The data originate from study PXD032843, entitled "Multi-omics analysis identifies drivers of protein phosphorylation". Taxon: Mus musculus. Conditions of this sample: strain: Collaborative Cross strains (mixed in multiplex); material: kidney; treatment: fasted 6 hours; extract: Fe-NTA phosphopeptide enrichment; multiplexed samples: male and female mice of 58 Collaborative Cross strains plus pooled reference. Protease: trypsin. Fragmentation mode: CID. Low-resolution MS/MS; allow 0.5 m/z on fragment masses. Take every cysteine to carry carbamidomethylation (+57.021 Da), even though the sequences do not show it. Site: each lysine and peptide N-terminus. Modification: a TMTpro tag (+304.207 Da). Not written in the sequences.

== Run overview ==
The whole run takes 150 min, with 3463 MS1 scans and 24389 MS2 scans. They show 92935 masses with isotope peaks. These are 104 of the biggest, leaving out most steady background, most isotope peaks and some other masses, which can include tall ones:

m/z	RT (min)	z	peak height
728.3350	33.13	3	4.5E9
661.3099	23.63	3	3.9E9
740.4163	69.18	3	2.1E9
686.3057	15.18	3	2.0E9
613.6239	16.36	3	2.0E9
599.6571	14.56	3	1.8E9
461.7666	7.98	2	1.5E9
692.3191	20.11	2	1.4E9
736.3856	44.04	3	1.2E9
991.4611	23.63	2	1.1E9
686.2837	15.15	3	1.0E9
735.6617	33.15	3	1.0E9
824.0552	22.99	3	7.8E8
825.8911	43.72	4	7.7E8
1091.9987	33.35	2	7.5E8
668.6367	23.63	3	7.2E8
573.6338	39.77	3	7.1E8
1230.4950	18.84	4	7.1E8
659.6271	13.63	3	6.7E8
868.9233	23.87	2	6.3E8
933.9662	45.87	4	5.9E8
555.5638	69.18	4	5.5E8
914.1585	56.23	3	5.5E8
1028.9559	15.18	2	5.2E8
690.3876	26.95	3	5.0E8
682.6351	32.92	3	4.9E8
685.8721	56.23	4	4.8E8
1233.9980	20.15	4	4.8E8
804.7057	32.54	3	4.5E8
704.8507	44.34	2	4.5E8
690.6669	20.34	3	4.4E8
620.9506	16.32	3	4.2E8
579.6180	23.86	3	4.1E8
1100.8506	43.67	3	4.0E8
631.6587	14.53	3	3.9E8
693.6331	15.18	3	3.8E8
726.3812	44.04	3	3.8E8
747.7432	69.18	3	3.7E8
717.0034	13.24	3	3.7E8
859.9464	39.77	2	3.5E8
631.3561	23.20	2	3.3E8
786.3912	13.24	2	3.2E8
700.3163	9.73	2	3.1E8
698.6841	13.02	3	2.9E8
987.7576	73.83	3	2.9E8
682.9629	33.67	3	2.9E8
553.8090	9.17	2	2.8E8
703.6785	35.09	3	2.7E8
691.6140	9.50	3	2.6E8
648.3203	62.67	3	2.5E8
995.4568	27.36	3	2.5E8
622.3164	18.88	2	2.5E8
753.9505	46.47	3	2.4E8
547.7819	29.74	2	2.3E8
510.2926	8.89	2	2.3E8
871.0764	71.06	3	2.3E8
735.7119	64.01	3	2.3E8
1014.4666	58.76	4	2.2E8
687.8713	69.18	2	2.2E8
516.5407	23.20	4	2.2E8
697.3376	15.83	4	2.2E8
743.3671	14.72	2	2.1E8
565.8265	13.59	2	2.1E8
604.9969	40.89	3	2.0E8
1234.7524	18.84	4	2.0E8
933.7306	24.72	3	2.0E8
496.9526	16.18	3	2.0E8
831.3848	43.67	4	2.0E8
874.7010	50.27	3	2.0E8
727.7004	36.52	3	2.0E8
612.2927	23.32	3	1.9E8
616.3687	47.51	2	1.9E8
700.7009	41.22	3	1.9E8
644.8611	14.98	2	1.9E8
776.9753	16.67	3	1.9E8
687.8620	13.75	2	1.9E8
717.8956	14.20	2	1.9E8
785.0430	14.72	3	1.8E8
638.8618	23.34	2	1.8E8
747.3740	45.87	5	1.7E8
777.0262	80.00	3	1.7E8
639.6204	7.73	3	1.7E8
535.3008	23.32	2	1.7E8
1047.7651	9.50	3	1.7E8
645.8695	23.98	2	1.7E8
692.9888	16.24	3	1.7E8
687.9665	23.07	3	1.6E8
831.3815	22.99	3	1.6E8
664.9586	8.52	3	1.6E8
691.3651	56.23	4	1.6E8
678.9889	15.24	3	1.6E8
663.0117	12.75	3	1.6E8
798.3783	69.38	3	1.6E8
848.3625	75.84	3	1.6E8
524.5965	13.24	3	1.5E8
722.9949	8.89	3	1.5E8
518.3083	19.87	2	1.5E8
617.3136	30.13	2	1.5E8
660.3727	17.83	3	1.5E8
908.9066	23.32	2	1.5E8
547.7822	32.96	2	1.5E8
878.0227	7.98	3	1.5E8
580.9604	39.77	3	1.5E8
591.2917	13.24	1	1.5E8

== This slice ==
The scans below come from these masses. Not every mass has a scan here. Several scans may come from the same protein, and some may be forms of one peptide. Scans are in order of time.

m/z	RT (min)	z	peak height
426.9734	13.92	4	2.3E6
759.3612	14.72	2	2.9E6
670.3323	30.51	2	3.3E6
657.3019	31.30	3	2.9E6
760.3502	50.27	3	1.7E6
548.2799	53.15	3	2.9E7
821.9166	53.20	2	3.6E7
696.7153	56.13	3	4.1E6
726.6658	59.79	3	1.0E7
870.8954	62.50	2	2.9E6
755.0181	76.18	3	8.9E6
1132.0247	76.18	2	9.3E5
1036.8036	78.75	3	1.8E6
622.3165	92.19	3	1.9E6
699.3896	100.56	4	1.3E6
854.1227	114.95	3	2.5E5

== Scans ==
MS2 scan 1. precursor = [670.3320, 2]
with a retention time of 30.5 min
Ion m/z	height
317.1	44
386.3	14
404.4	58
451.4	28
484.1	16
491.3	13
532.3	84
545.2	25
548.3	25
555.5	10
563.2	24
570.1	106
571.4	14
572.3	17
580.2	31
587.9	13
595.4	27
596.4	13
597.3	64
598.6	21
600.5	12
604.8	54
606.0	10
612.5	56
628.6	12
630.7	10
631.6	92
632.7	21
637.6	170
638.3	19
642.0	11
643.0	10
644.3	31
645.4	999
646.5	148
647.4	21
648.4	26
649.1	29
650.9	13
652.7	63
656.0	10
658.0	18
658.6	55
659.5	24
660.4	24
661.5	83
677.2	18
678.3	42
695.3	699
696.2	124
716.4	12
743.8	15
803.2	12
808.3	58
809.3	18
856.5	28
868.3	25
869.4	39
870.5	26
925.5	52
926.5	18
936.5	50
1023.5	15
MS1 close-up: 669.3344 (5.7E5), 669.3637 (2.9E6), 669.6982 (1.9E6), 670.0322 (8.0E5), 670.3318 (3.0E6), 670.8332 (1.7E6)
Fragment ions:
ion	m/z
y3	317.1
y6	695.3
y7	808.3
y8	936.5
b1	404.4
b2	532.3
b3	645.4
b5	856.5
y5-H2O	580.2
y6-H3PO4	597.3
y6-NH3	678.3
b6-H3PO4	925.5
prec-H2O++	661.5
b3 M+1	646.5
y6 M+1	696.2
y7 M+1	809.3
b6-H3PO4 M+1	926.5
Peptide: VQIPNS[Phospho]PSN (confidence 0.98)
Source protein: Sodium/hydrogen exchanger 3 (Slc9a3, G3X939)

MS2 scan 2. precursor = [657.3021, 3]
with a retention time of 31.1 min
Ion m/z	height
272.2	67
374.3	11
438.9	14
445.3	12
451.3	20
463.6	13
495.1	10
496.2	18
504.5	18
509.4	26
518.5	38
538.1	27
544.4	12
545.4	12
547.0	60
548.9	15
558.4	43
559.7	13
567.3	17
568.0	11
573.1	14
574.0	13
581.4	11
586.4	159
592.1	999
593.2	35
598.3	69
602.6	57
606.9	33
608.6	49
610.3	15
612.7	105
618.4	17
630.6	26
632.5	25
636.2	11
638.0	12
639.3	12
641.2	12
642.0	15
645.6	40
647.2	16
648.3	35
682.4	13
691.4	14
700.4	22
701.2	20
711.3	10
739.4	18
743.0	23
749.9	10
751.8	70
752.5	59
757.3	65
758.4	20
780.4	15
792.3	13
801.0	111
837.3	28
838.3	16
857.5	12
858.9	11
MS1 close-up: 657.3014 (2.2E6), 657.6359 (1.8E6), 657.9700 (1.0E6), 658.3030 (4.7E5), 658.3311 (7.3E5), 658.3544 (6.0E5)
Fragment ions:
ion	m/z
y2	272.2
y7	837.3
y10++	586.4
b5-H3PO4	700.4
b8-H3PO4++	518.5
b13-H3PO4++	801.0
y7 M+1	838.3
Peptide: S[Phospho]APASPTHPGLMS[Phospho]PR (confidence 0.85); SAPAS[Phospho]PTHPGLMS[Phospho]PR (confidence 0.05)
The site of the modification is ambiguous.
Source protein: Forkhead box protein K1 (Foxk1, P42128)

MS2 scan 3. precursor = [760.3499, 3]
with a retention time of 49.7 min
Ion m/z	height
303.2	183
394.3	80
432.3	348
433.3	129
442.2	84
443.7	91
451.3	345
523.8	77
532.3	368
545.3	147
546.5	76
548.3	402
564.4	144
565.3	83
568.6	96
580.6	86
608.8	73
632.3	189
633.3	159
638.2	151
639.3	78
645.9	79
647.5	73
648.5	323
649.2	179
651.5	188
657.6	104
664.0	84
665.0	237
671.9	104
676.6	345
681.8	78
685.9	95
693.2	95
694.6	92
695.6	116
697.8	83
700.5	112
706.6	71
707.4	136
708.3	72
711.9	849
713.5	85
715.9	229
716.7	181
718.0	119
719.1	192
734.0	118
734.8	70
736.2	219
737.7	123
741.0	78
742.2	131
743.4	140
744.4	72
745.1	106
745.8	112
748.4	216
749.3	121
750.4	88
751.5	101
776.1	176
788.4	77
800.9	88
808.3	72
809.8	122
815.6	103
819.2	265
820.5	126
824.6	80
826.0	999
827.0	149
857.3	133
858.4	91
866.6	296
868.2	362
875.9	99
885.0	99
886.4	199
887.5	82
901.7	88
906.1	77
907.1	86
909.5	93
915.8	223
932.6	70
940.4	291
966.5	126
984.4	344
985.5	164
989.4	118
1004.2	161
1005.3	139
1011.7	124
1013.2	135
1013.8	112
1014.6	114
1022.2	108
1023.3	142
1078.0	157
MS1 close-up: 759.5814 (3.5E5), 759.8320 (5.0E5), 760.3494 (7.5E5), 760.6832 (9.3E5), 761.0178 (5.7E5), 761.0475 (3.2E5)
Fragment ions:
ion	m/z
y2	303.2
y3	432.3
y4	545.3
y5	632.3
y10++	648.5
y11++	697.8
y14++	866.6
b2	548.3
b3	647.5
b6	984.4
b11++	824.6
b12++	868.2
y6-NH3	743.4
b6-H2O	966.5
y3 M+1	433.3
y6-NH3 M+1	744.4
b6 M+1	985.5
Peptide: ENVS[Phospho]AVCLDM[Oxidation]QSLEQR (confidence 0.99)
Source protein: Sodium/hydrogen exchanger 3 (Slc9a3, G3X939)

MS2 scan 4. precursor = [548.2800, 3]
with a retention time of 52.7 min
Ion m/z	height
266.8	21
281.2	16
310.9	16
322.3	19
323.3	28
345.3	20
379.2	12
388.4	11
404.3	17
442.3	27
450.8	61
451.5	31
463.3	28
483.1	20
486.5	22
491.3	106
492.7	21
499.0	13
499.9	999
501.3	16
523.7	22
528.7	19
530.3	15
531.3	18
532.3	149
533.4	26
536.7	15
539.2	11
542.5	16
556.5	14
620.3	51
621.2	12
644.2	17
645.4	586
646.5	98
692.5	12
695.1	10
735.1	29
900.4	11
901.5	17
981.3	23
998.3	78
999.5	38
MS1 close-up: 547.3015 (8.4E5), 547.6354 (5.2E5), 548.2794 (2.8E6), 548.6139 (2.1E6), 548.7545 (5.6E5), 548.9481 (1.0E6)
Relative to scan 1, this peptide measures about 303.17 Da heavier. Shared peaks include that scan's b2 and b3. Moved by the same mass: that scan's y6 to 998.3 (y8 here).
Fragment ions:
ion	m/z
y8	998.3
y8++	499.9
b2	532.3
b3	645.4
b10++	735.1
y6-H3PO4++	345.3
y7-H2O++	442.3
y8-H3PO4	900.4
y8-H3PO4++	450.8
b6-H3PO4++	463.3
b2 M+1	533.4
b3 M+1	646.5
y8 M+1	999.5
Peptide: VQIPNS[Phospho]PSNFR (confidence 0.99)
Source protein: Sodium/hydrogen exchanger 3 (Slc9a3, G3X939)

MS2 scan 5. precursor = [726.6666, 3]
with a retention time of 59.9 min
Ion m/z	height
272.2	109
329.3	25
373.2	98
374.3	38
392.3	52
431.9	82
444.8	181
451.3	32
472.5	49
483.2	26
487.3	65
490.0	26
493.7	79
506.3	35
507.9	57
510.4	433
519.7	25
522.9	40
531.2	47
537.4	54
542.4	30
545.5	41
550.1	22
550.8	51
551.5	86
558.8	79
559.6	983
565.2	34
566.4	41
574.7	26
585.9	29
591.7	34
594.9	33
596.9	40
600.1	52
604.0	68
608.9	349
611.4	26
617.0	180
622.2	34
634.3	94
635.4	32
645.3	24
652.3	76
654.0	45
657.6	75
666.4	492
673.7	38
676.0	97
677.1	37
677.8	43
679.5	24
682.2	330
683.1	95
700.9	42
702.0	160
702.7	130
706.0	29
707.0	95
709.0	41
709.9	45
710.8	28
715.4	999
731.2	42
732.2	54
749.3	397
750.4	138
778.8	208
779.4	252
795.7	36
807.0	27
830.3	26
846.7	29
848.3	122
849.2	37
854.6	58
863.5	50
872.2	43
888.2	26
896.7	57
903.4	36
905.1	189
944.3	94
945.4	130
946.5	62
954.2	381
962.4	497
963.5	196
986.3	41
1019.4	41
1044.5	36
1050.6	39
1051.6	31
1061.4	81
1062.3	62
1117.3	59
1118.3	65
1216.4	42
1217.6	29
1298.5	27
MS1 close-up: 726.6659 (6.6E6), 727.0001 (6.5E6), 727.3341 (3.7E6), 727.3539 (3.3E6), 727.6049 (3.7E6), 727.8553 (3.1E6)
Fragment ions:
ion	m/z
y2	272.2
y3	373.2
y4	487.3
y5	634.3
y6	749.3
y7	848.3
y8	962.4
y9	1061.4
y10++	596.9
b6	986.3
b8	1216.4
b8++	608.9
b10++	715.4
b13++	903.4
b14++	954.2
y7-H2O	830.3
b7-H3PO4	1019.4
b9-H3PO4++	617.0
b14-H3PO4++	905.1
b8-H3PO4++ or b7++	559.6
y5 M+1	635.4
y6 M+1	750.4
y7 M+1	849.2
y8 M+1	963.5
y9 M+1	1062.3
Peptide: S[Phospho]PSTDNMVNVDFNTPR (confidence 0.60); SPS[Phospho]TDNMVNVDFNTPR (confidence 0.30); SPST[Phospho]DNMVNVDFNTPR (confidence 0.10)
The site of the modification is ambiguous.
Source protein: Sodium/hydrogen exchanger 3 (Slc9a3, G3X939)

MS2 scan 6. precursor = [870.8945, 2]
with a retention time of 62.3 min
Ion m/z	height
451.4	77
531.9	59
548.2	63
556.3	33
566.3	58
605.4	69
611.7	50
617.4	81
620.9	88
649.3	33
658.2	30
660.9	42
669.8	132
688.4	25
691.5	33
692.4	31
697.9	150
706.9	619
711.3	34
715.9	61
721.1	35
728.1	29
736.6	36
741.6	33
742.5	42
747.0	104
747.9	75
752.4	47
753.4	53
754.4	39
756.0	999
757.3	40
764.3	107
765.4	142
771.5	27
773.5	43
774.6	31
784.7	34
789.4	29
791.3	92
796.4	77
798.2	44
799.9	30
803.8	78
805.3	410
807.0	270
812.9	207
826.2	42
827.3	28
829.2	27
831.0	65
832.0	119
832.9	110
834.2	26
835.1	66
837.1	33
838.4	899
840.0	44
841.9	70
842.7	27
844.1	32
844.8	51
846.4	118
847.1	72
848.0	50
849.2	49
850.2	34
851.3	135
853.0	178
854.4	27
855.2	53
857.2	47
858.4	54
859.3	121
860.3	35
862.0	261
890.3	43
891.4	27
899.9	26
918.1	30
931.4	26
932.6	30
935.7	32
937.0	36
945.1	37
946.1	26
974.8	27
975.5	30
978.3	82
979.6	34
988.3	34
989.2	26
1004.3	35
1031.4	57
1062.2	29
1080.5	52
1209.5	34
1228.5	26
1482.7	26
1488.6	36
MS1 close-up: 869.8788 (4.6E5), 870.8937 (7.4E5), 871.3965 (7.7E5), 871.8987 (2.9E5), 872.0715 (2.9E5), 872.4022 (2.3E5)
Fragment ions:
ion	m/z
b2	548.2
b6	1080.5
b7	1209.5
b8++	669.8
b10++	756.0
b11++	805.3
b3-H3PO4	617.4
b4-H3PO4	764.3
b5-H3PO4	851.3
b5-H2O	931.4
b8-H3PO4++	620.9
b10-H3PO4++	706.9
prec-H2O++	862.0
Peptide: RSS[Phospho]FSMEEGDVL (confidence 0.50); RS[Phospho]SFSMEEGDVL (confidence 0.30); RSSFS[Phospho]MEEGDVL (confidence 0.15)
The site of the modification is ambiguous.
Source protein: Transcription factor EB (Tfeb, Q9R210)

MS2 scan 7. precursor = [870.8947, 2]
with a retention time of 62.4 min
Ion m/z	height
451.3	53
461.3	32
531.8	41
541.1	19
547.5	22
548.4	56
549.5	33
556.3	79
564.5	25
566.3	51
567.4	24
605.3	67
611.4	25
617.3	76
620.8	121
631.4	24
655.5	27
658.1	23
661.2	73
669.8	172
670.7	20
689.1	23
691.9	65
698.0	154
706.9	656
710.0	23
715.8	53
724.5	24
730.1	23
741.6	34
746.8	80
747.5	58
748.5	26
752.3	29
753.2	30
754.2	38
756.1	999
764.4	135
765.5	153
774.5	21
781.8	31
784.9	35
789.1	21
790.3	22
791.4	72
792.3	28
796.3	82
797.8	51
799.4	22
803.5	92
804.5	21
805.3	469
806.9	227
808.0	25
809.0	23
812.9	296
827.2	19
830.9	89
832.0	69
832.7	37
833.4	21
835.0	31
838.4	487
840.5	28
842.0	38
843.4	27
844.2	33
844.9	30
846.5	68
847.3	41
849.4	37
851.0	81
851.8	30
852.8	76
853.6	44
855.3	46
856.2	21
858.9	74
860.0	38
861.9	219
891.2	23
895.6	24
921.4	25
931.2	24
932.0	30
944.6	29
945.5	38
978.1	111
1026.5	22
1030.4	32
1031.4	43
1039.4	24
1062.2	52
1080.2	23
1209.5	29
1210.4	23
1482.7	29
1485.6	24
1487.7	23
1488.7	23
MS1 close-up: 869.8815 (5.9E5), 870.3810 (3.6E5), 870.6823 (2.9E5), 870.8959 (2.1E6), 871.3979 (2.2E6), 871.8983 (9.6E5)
Fragment ions:
ion	m/z
y9	1026.5
b1	461.3
b2	548.4
b7	1209.5
b8++	669.8
b11++	805.3
b3-H3PO4	617.3
b4-H3PO4	764.4
b8-H3PO4++	620.8
b10-H3PO4++	706.9
a5	921.4
b10++ or b11-H3PO4++	756.1
prec-H2O++	861.9
b7 M+1	1210.4
Peptide: RSS[Phospho]FSMEEGDVL (confidence 0.60); RS[Phospho]SFSMEEGDVL (confidence 0.40)
The site of the modification is ambiguous.
Source protein: Transcription factor EB (Tfeb, Q9R210)

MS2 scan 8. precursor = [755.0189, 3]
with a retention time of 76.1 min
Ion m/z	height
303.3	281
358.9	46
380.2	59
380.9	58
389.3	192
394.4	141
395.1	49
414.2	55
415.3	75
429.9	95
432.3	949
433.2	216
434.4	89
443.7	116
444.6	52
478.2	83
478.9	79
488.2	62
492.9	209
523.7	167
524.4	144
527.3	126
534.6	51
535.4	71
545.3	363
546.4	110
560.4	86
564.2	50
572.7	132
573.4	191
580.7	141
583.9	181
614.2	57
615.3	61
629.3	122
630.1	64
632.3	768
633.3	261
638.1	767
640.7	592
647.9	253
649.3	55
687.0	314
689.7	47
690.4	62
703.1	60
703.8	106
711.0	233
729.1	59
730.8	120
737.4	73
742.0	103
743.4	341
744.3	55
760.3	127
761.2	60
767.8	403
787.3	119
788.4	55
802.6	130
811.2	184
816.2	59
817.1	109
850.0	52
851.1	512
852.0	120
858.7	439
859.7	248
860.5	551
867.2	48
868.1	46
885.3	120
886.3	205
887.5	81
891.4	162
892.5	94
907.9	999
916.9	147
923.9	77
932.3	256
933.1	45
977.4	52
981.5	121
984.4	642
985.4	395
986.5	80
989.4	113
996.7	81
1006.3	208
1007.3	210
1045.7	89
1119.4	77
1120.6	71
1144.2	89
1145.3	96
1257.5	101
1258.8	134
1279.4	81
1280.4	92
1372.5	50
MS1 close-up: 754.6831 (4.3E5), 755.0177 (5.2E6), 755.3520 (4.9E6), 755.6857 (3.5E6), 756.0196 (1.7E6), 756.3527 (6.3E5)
Against scan 3, the neutral mass is about 15.99 Da lighter. Shared peaks include scan 3's b6, y2, y3, y4 and y5. Shifted by that mass, divided by the ion's charge: scan 3's y10++ to 640.7, y14++ to 858.7.
Fragment ions:
ion	m/z
y2	303.3
y3	432.3
y4	545.3
y5	632.3
y6	760.3
y6++	380.9
y7	891.4
y8	1006.3
y9	1119.4
y9++	560.4
y10	1279.4
y10++	640.7
y14++	858.7
b5	885.3
b6	984.4
b8	1257.5
b9	1372.5
b9++	687.0
b13++	916.9
y3-H2O	414.2
y4-H2O	527.3
y5-NH3	615.3
b5-H3PO4	787.3
b6-H3PO4	886.3
b9-H3PO4++	638.1
b11-H3PO4++	767.8
b12-H3PO4++	811.2
b12-H2O++	851.1
b8++ or b3-H2O	629.3
b10-H2O++ or y6-NH3	743.4
y3 M+1	433.2
y4 M+1	546.4
y5 M+1	633.3
y6 M+1	761.2
b5-H3PO4 M+1	788.4
b6-H3PO4 M+1	887.5
y7 M+1	892.5
b6 M+1	985.4
Peptide: ENVS[Phospho]AVCLDMQSLEQR (confidence 0.99)
Source protein: Sodium/hydrogen exchanger 3 (Slc9a3, G3X939)

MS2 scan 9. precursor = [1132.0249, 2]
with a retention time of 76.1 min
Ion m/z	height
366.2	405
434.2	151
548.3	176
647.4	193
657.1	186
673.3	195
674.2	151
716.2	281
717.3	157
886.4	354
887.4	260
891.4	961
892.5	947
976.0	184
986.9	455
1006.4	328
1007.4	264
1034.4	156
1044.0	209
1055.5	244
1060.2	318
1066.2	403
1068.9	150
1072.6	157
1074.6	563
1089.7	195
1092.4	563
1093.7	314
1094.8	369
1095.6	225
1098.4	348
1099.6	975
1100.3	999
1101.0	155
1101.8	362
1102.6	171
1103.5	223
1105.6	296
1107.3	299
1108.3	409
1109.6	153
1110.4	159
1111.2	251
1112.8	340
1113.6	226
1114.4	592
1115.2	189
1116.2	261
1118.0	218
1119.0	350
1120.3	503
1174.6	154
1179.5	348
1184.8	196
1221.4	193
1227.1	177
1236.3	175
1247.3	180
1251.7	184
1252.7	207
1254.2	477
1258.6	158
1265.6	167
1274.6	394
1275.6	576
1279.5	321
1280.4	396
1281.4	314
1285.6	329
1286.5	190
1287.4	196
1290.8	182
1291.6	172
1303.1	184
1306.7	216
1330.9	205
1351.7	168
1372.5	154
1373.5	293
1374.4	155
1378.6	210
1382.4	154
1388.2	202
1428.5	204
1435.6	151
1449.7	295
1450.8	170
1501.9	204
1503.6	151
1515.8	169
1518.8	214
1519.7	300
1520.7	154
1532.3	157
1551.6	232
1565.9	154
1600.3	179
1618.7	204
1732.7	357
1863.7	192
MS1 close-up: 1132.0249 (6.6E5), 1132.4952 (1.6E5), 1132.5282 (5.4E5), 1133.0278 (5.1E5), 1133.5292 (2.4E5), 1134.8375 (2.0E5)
The same neutral mass as scan 8, at another charge and at about the same time. Shared peaks include scan 8's b9, y7, y8 and y10.
Fragment ions:
ion	m/z
y7	891.4
y8	1006.4
y10	1279.5
y11	1378.6
y12	1449.7
b1	434.2
b2	548.3
b3	647.4
b9	1372.5
b10	1503.6
y13-H3PO4	1518.8
b6-H3PO4	886.4
b9-H3PO4	1274.6
y8 M+1	1007.4
y12 M+1	1450.8
Peptide: ENVS[Phospho]AVCLDMQSLEQR (confidence 0.90)
Source protein: Sodium/hydrogen exchanger 3 (Slc9a3, G3X939)

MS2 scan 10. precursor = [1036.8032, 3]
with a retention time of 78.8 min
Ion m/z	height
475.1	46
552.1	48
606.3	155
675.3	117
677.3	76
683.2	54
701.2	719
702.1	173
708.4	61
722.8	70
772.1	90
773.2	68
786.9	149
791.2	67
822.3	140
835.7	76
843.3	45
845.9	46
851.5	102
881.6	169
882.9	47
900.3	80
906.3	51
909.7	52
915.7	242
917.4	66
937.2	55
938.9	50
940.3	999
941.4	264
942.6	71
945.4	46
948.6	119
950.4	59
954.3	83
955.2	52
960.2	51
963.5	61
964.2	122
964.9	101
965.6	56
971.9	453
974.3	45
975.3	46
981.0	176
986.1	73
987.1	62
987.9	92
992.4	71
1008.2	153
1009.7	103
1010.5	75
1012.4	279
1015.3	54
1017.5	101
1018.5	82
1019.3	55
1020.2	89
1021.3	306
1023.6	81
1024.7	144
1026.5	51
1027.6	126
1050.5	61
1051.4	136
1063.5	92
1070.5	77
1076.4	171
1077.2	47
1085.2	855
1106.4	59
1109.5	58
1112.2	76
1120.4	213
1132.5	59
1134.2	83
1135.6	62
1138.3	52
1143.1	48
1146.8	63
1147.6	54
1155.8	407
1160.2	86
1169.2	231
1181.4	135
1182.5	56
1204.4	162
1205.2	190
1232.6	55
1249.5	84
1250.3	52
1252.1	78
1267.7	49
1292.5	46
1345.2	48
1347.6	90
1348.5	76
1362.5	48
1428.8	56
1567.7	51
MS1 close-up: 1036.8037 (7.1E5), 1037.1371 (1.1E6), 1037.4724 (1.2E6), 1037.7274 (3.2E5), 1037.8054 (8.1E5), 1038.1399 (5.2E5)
Fragment ions:
ion	m/z
y4	475.1
y6	701.2
y7	772.1
y8	843.3
y9	940.3
y11	1181.4
y14	1567.7
y16++	881.6
y17++	938.9
y22++	1252.1
b3	606.3
b8	1232.6
b9	1347.6
b13++	900.3
b14++	964.2
b15++	1021.3
b16++	1085.2
b18++	1169.2
y6-H2O	683.2
y10-H2O	1050.5
y10-NH3	1051.4
b4-H3PO4	675.3
b5-H3PO4	822.3
b7-H3PO4	1063.5
b9-H3PO4	1249.5
b12-H3PO4++	786.9
b13-H3PO4++	851.5
b14-H3PO4++	915.7
b15-H3PO4++	971.9
b18-H3PO4++	1120.4
b19-H3PO4++	1155.8
y6 M+1	702.1
y9 M+1	941.4
y11 M+1	1182.5
b9 M+1	1348.5
Peptide: SVDS[Phospho]FLQADGHEEQLQPAAPESTHM (confidence 0.95)
Source protein: Sodium/hydrogen exchanger 3 (Slc9a3, G3X939)

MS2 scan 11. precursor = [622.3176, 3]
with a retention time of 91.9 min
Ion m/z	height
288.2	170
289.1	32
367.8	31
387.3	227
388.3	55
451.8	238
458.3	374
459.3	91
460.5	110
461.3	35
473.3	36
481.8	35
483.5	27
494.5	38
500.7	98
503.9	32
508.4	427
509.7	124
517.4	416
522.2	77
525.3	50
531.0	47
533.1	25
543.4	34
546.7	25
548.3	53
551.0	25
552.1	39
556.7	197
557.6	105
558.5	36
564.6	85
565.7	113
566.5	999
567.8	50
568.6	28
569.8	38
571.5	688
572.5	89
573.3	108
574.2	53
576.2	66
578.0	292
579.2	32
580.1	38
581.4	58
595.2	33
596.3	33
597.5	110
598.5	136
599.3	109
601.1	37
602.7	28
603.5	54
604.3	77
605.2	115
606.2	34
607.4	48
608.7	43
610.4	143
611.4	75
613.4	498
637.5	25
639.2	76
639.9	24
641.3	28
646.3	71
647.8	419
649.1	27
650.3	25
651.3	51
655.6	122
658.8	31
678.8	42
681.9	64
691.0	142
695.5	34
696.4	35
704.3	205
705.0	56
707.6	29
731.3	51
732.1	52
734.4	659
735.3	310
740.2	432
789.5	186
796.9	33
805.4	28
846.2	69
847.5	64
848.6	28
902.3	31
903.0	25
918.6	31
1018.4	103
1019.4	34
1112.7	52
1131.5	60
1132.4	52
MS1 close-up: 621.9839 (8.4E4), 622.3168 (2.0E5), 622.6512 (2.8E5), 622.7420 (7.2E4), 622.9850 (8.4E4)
Fragment ions:
ion	m/z
y2	288.2
y3	387.3
y4	458.3
y5	571.5
y6	734.4
y7	847.5
b2	573.3
b6	1018.4
b6++	509.7
b7	1131.5
b7++	566.5
b8++	647.8
b9++	704.3
b10++	740.2
b6-H2O++	500.7
b7-H3PO4++	517.4
b9-H3PO4++	655.6
b10-H3PO4++	691.0
b4 or b11++	789.5
y3 M+1	388.3
y4 M+1	459.3
y5 M+1	572.5
b2 M+1	574.2
y6 M+1	735.3
y7 M+1	848.6
b6 M+1	1019.4
b7 M+1	1132.4
Peptide: TS[Phospho]SEDNLYLAVLR (confidence 0.45); T[Phospho]SSEDNLYLAVLR (confidence 0.40); TSS[Phospho]EDNLYLAVLR (confidence 0.15)
The site of the modification is ambiguous.
Source protein: Isoform PLEC-1A of Plectin (Plec, Q9QXS1-3)

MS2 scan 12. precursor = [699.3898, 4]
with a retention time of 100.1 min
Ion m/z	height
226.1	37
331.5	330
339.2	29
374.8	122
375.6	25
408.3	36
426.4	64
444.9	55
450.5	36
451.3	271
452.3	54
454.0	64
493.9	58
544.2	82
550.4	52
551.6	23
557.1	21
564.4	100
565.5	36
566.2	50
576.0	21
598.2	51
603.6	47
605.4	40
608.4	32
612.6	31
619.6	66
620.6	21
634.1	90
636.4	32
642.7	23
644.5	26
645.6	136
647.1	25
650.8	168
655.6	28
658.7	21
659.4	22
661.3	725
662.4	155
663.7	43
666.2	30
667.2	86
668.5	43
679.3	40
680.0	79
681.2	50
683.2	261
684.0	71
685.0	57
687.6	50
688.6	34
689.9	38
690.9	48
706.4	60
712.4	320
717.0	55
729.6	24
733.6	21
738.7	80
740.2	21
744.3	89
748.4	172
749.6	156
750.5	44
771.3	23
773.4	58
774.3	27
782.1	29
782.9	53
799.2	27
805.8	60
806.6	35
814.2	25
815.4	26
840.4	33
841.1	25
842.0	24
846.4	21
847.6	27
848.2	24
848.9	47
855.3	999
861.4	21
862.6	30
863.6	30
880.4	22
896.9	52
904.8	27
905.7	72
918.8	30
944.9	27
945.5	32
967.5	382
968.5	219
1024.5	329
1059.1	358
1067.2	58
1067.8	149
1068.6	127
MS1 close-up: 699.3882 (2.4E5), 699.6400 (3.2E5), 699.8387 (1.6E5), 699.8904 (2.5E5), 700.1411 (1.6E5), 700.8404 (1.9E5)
Fragment ions:
ion	m/z
y1	451.3
y2	564.4
y3	661.3
y3++	331.5
y4	748.4
y4++	374.8
y7++	544.2
b3	634.1
b12++	855.3
b14++	967.5
b15++	1024.5
b17-H3PO4++	1067.2
b16++ or y17-H3PO4++	1067.8
y1 M+1	452.3
y2 M+1	565.5
y3 M+1	662.4
Peptide: EEAPAS[Phospho]PLRPLYPQISPLK (confidence 0.98)
Source protein: Forkhead box protein K1 (Foxk1, P42128)

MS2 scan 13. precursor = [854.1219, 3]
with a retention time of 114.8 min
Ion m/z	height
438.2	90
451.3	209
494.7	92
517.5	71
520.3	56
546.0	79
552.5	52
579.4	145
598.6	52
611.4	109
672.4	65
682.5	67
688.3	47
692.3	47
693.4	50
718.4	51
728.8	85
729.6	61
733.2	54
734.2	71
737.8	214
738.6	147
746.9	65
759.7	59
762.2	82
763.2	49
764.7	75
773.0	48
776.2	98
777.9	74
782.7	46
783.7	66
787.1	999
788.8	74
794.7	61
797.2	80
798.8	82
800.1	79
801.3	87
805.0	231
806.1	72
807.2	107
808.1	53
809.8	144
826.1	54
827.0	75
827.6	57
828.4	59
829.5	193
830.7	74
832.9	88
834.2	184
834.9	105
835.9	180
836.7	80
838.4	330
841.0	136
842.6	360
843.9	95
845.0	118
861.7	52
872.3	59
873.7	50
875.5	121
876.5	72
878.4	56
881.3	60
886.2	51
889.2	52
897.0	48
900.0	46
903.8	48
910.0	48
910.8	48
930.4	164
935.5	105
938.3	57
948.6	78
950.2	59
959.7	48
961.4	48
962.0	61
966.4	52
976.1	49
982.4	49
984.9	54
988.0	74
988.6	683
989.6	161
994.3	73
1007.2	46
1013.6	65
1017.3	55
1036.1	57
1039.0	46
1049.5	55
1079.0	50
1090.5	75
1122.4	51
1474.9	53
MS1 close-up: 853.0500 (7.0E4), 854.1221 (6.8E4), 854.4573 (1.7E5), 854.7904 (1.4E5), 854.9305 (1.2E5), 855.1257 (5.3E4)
Fragment ions:
ion	m/z
y1	451.3
y2	579.4
y11++	787.1
y13++	900.0
b5	875.5
b6	988.6
b5 M+1	876.5
b6 M+1	989.6
Peptide: TVQELLPAS[Phospho]FGPEDLQK (confidence 0.99)
Source protein: Cytidine deaminase (Cda, P56389)

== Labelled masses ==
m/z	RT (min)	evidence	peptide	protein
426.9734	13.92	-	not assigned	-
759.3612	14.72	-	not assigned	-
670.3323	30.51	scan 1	VQIPNS[Phospho]PSN	Slc9a3
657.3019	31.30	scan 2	S[Phospho]APASPTHPGLMS[Phospho]PR (site uncertain)	Foxk1
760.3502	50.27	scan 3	ENVS[Phospho]AVCLDM[Oxidation]QSLEQR	Slc9a3
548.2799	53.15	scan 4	VQIPNS[Phospho]PSNFR	Slc9a3
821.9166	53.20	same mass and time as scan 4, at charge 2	VQIPNS[Phospho]PSNFR	Slc9a3
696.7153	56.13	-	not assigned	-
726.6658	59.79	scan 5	S[Phospho]PSTDNMVNVDFNTPR (site uncertain)	Slc9a3
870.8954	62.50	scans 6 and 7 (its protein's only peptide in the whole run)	RSS[Phospho]FSMEEGDVL (site uncertain)	Tfeb (rests on one peptide)
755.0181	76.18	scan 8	ENVS[Phospho]AVCLDMQSLEQR	Slc9a3
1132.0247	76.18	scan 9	ENVS[Phospho]AVCLDMQSLEQR	Slc9a3
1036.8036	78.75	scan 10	SVDS[Phospho]FLQADGHEEQLQPAAPESTHM	Slc9a3
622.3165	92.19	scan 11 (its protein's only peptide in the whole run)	TS[Phospho]SEDNLYLAVLR (site uncertain)	Plec (rests on one peptide)
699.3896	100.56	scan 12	EEAPAS[Phospho]PLRPLYPQISPLK	Foxk1
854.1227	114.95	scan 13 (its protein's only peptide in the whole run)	TVQELLPAS[Phospho]FGPEDLQK	Cda (rests on one peptide)

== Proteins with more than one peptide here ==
- Scans 1, 3, 4, 5, 8, 9 and 10: 5 peptides of Sodium/hydrogen exchanger 3 (Slc9a3, G3X939). These scans cover residues 556-571, 585-600, 784-794 and 805-829 of its 829 residues.
- Scans 2 and 12: 2 peptides of Forkhead box protein K1 (Foxk1, P42128). These scans cover residues 194-212 and 402-416 of its 719 residues.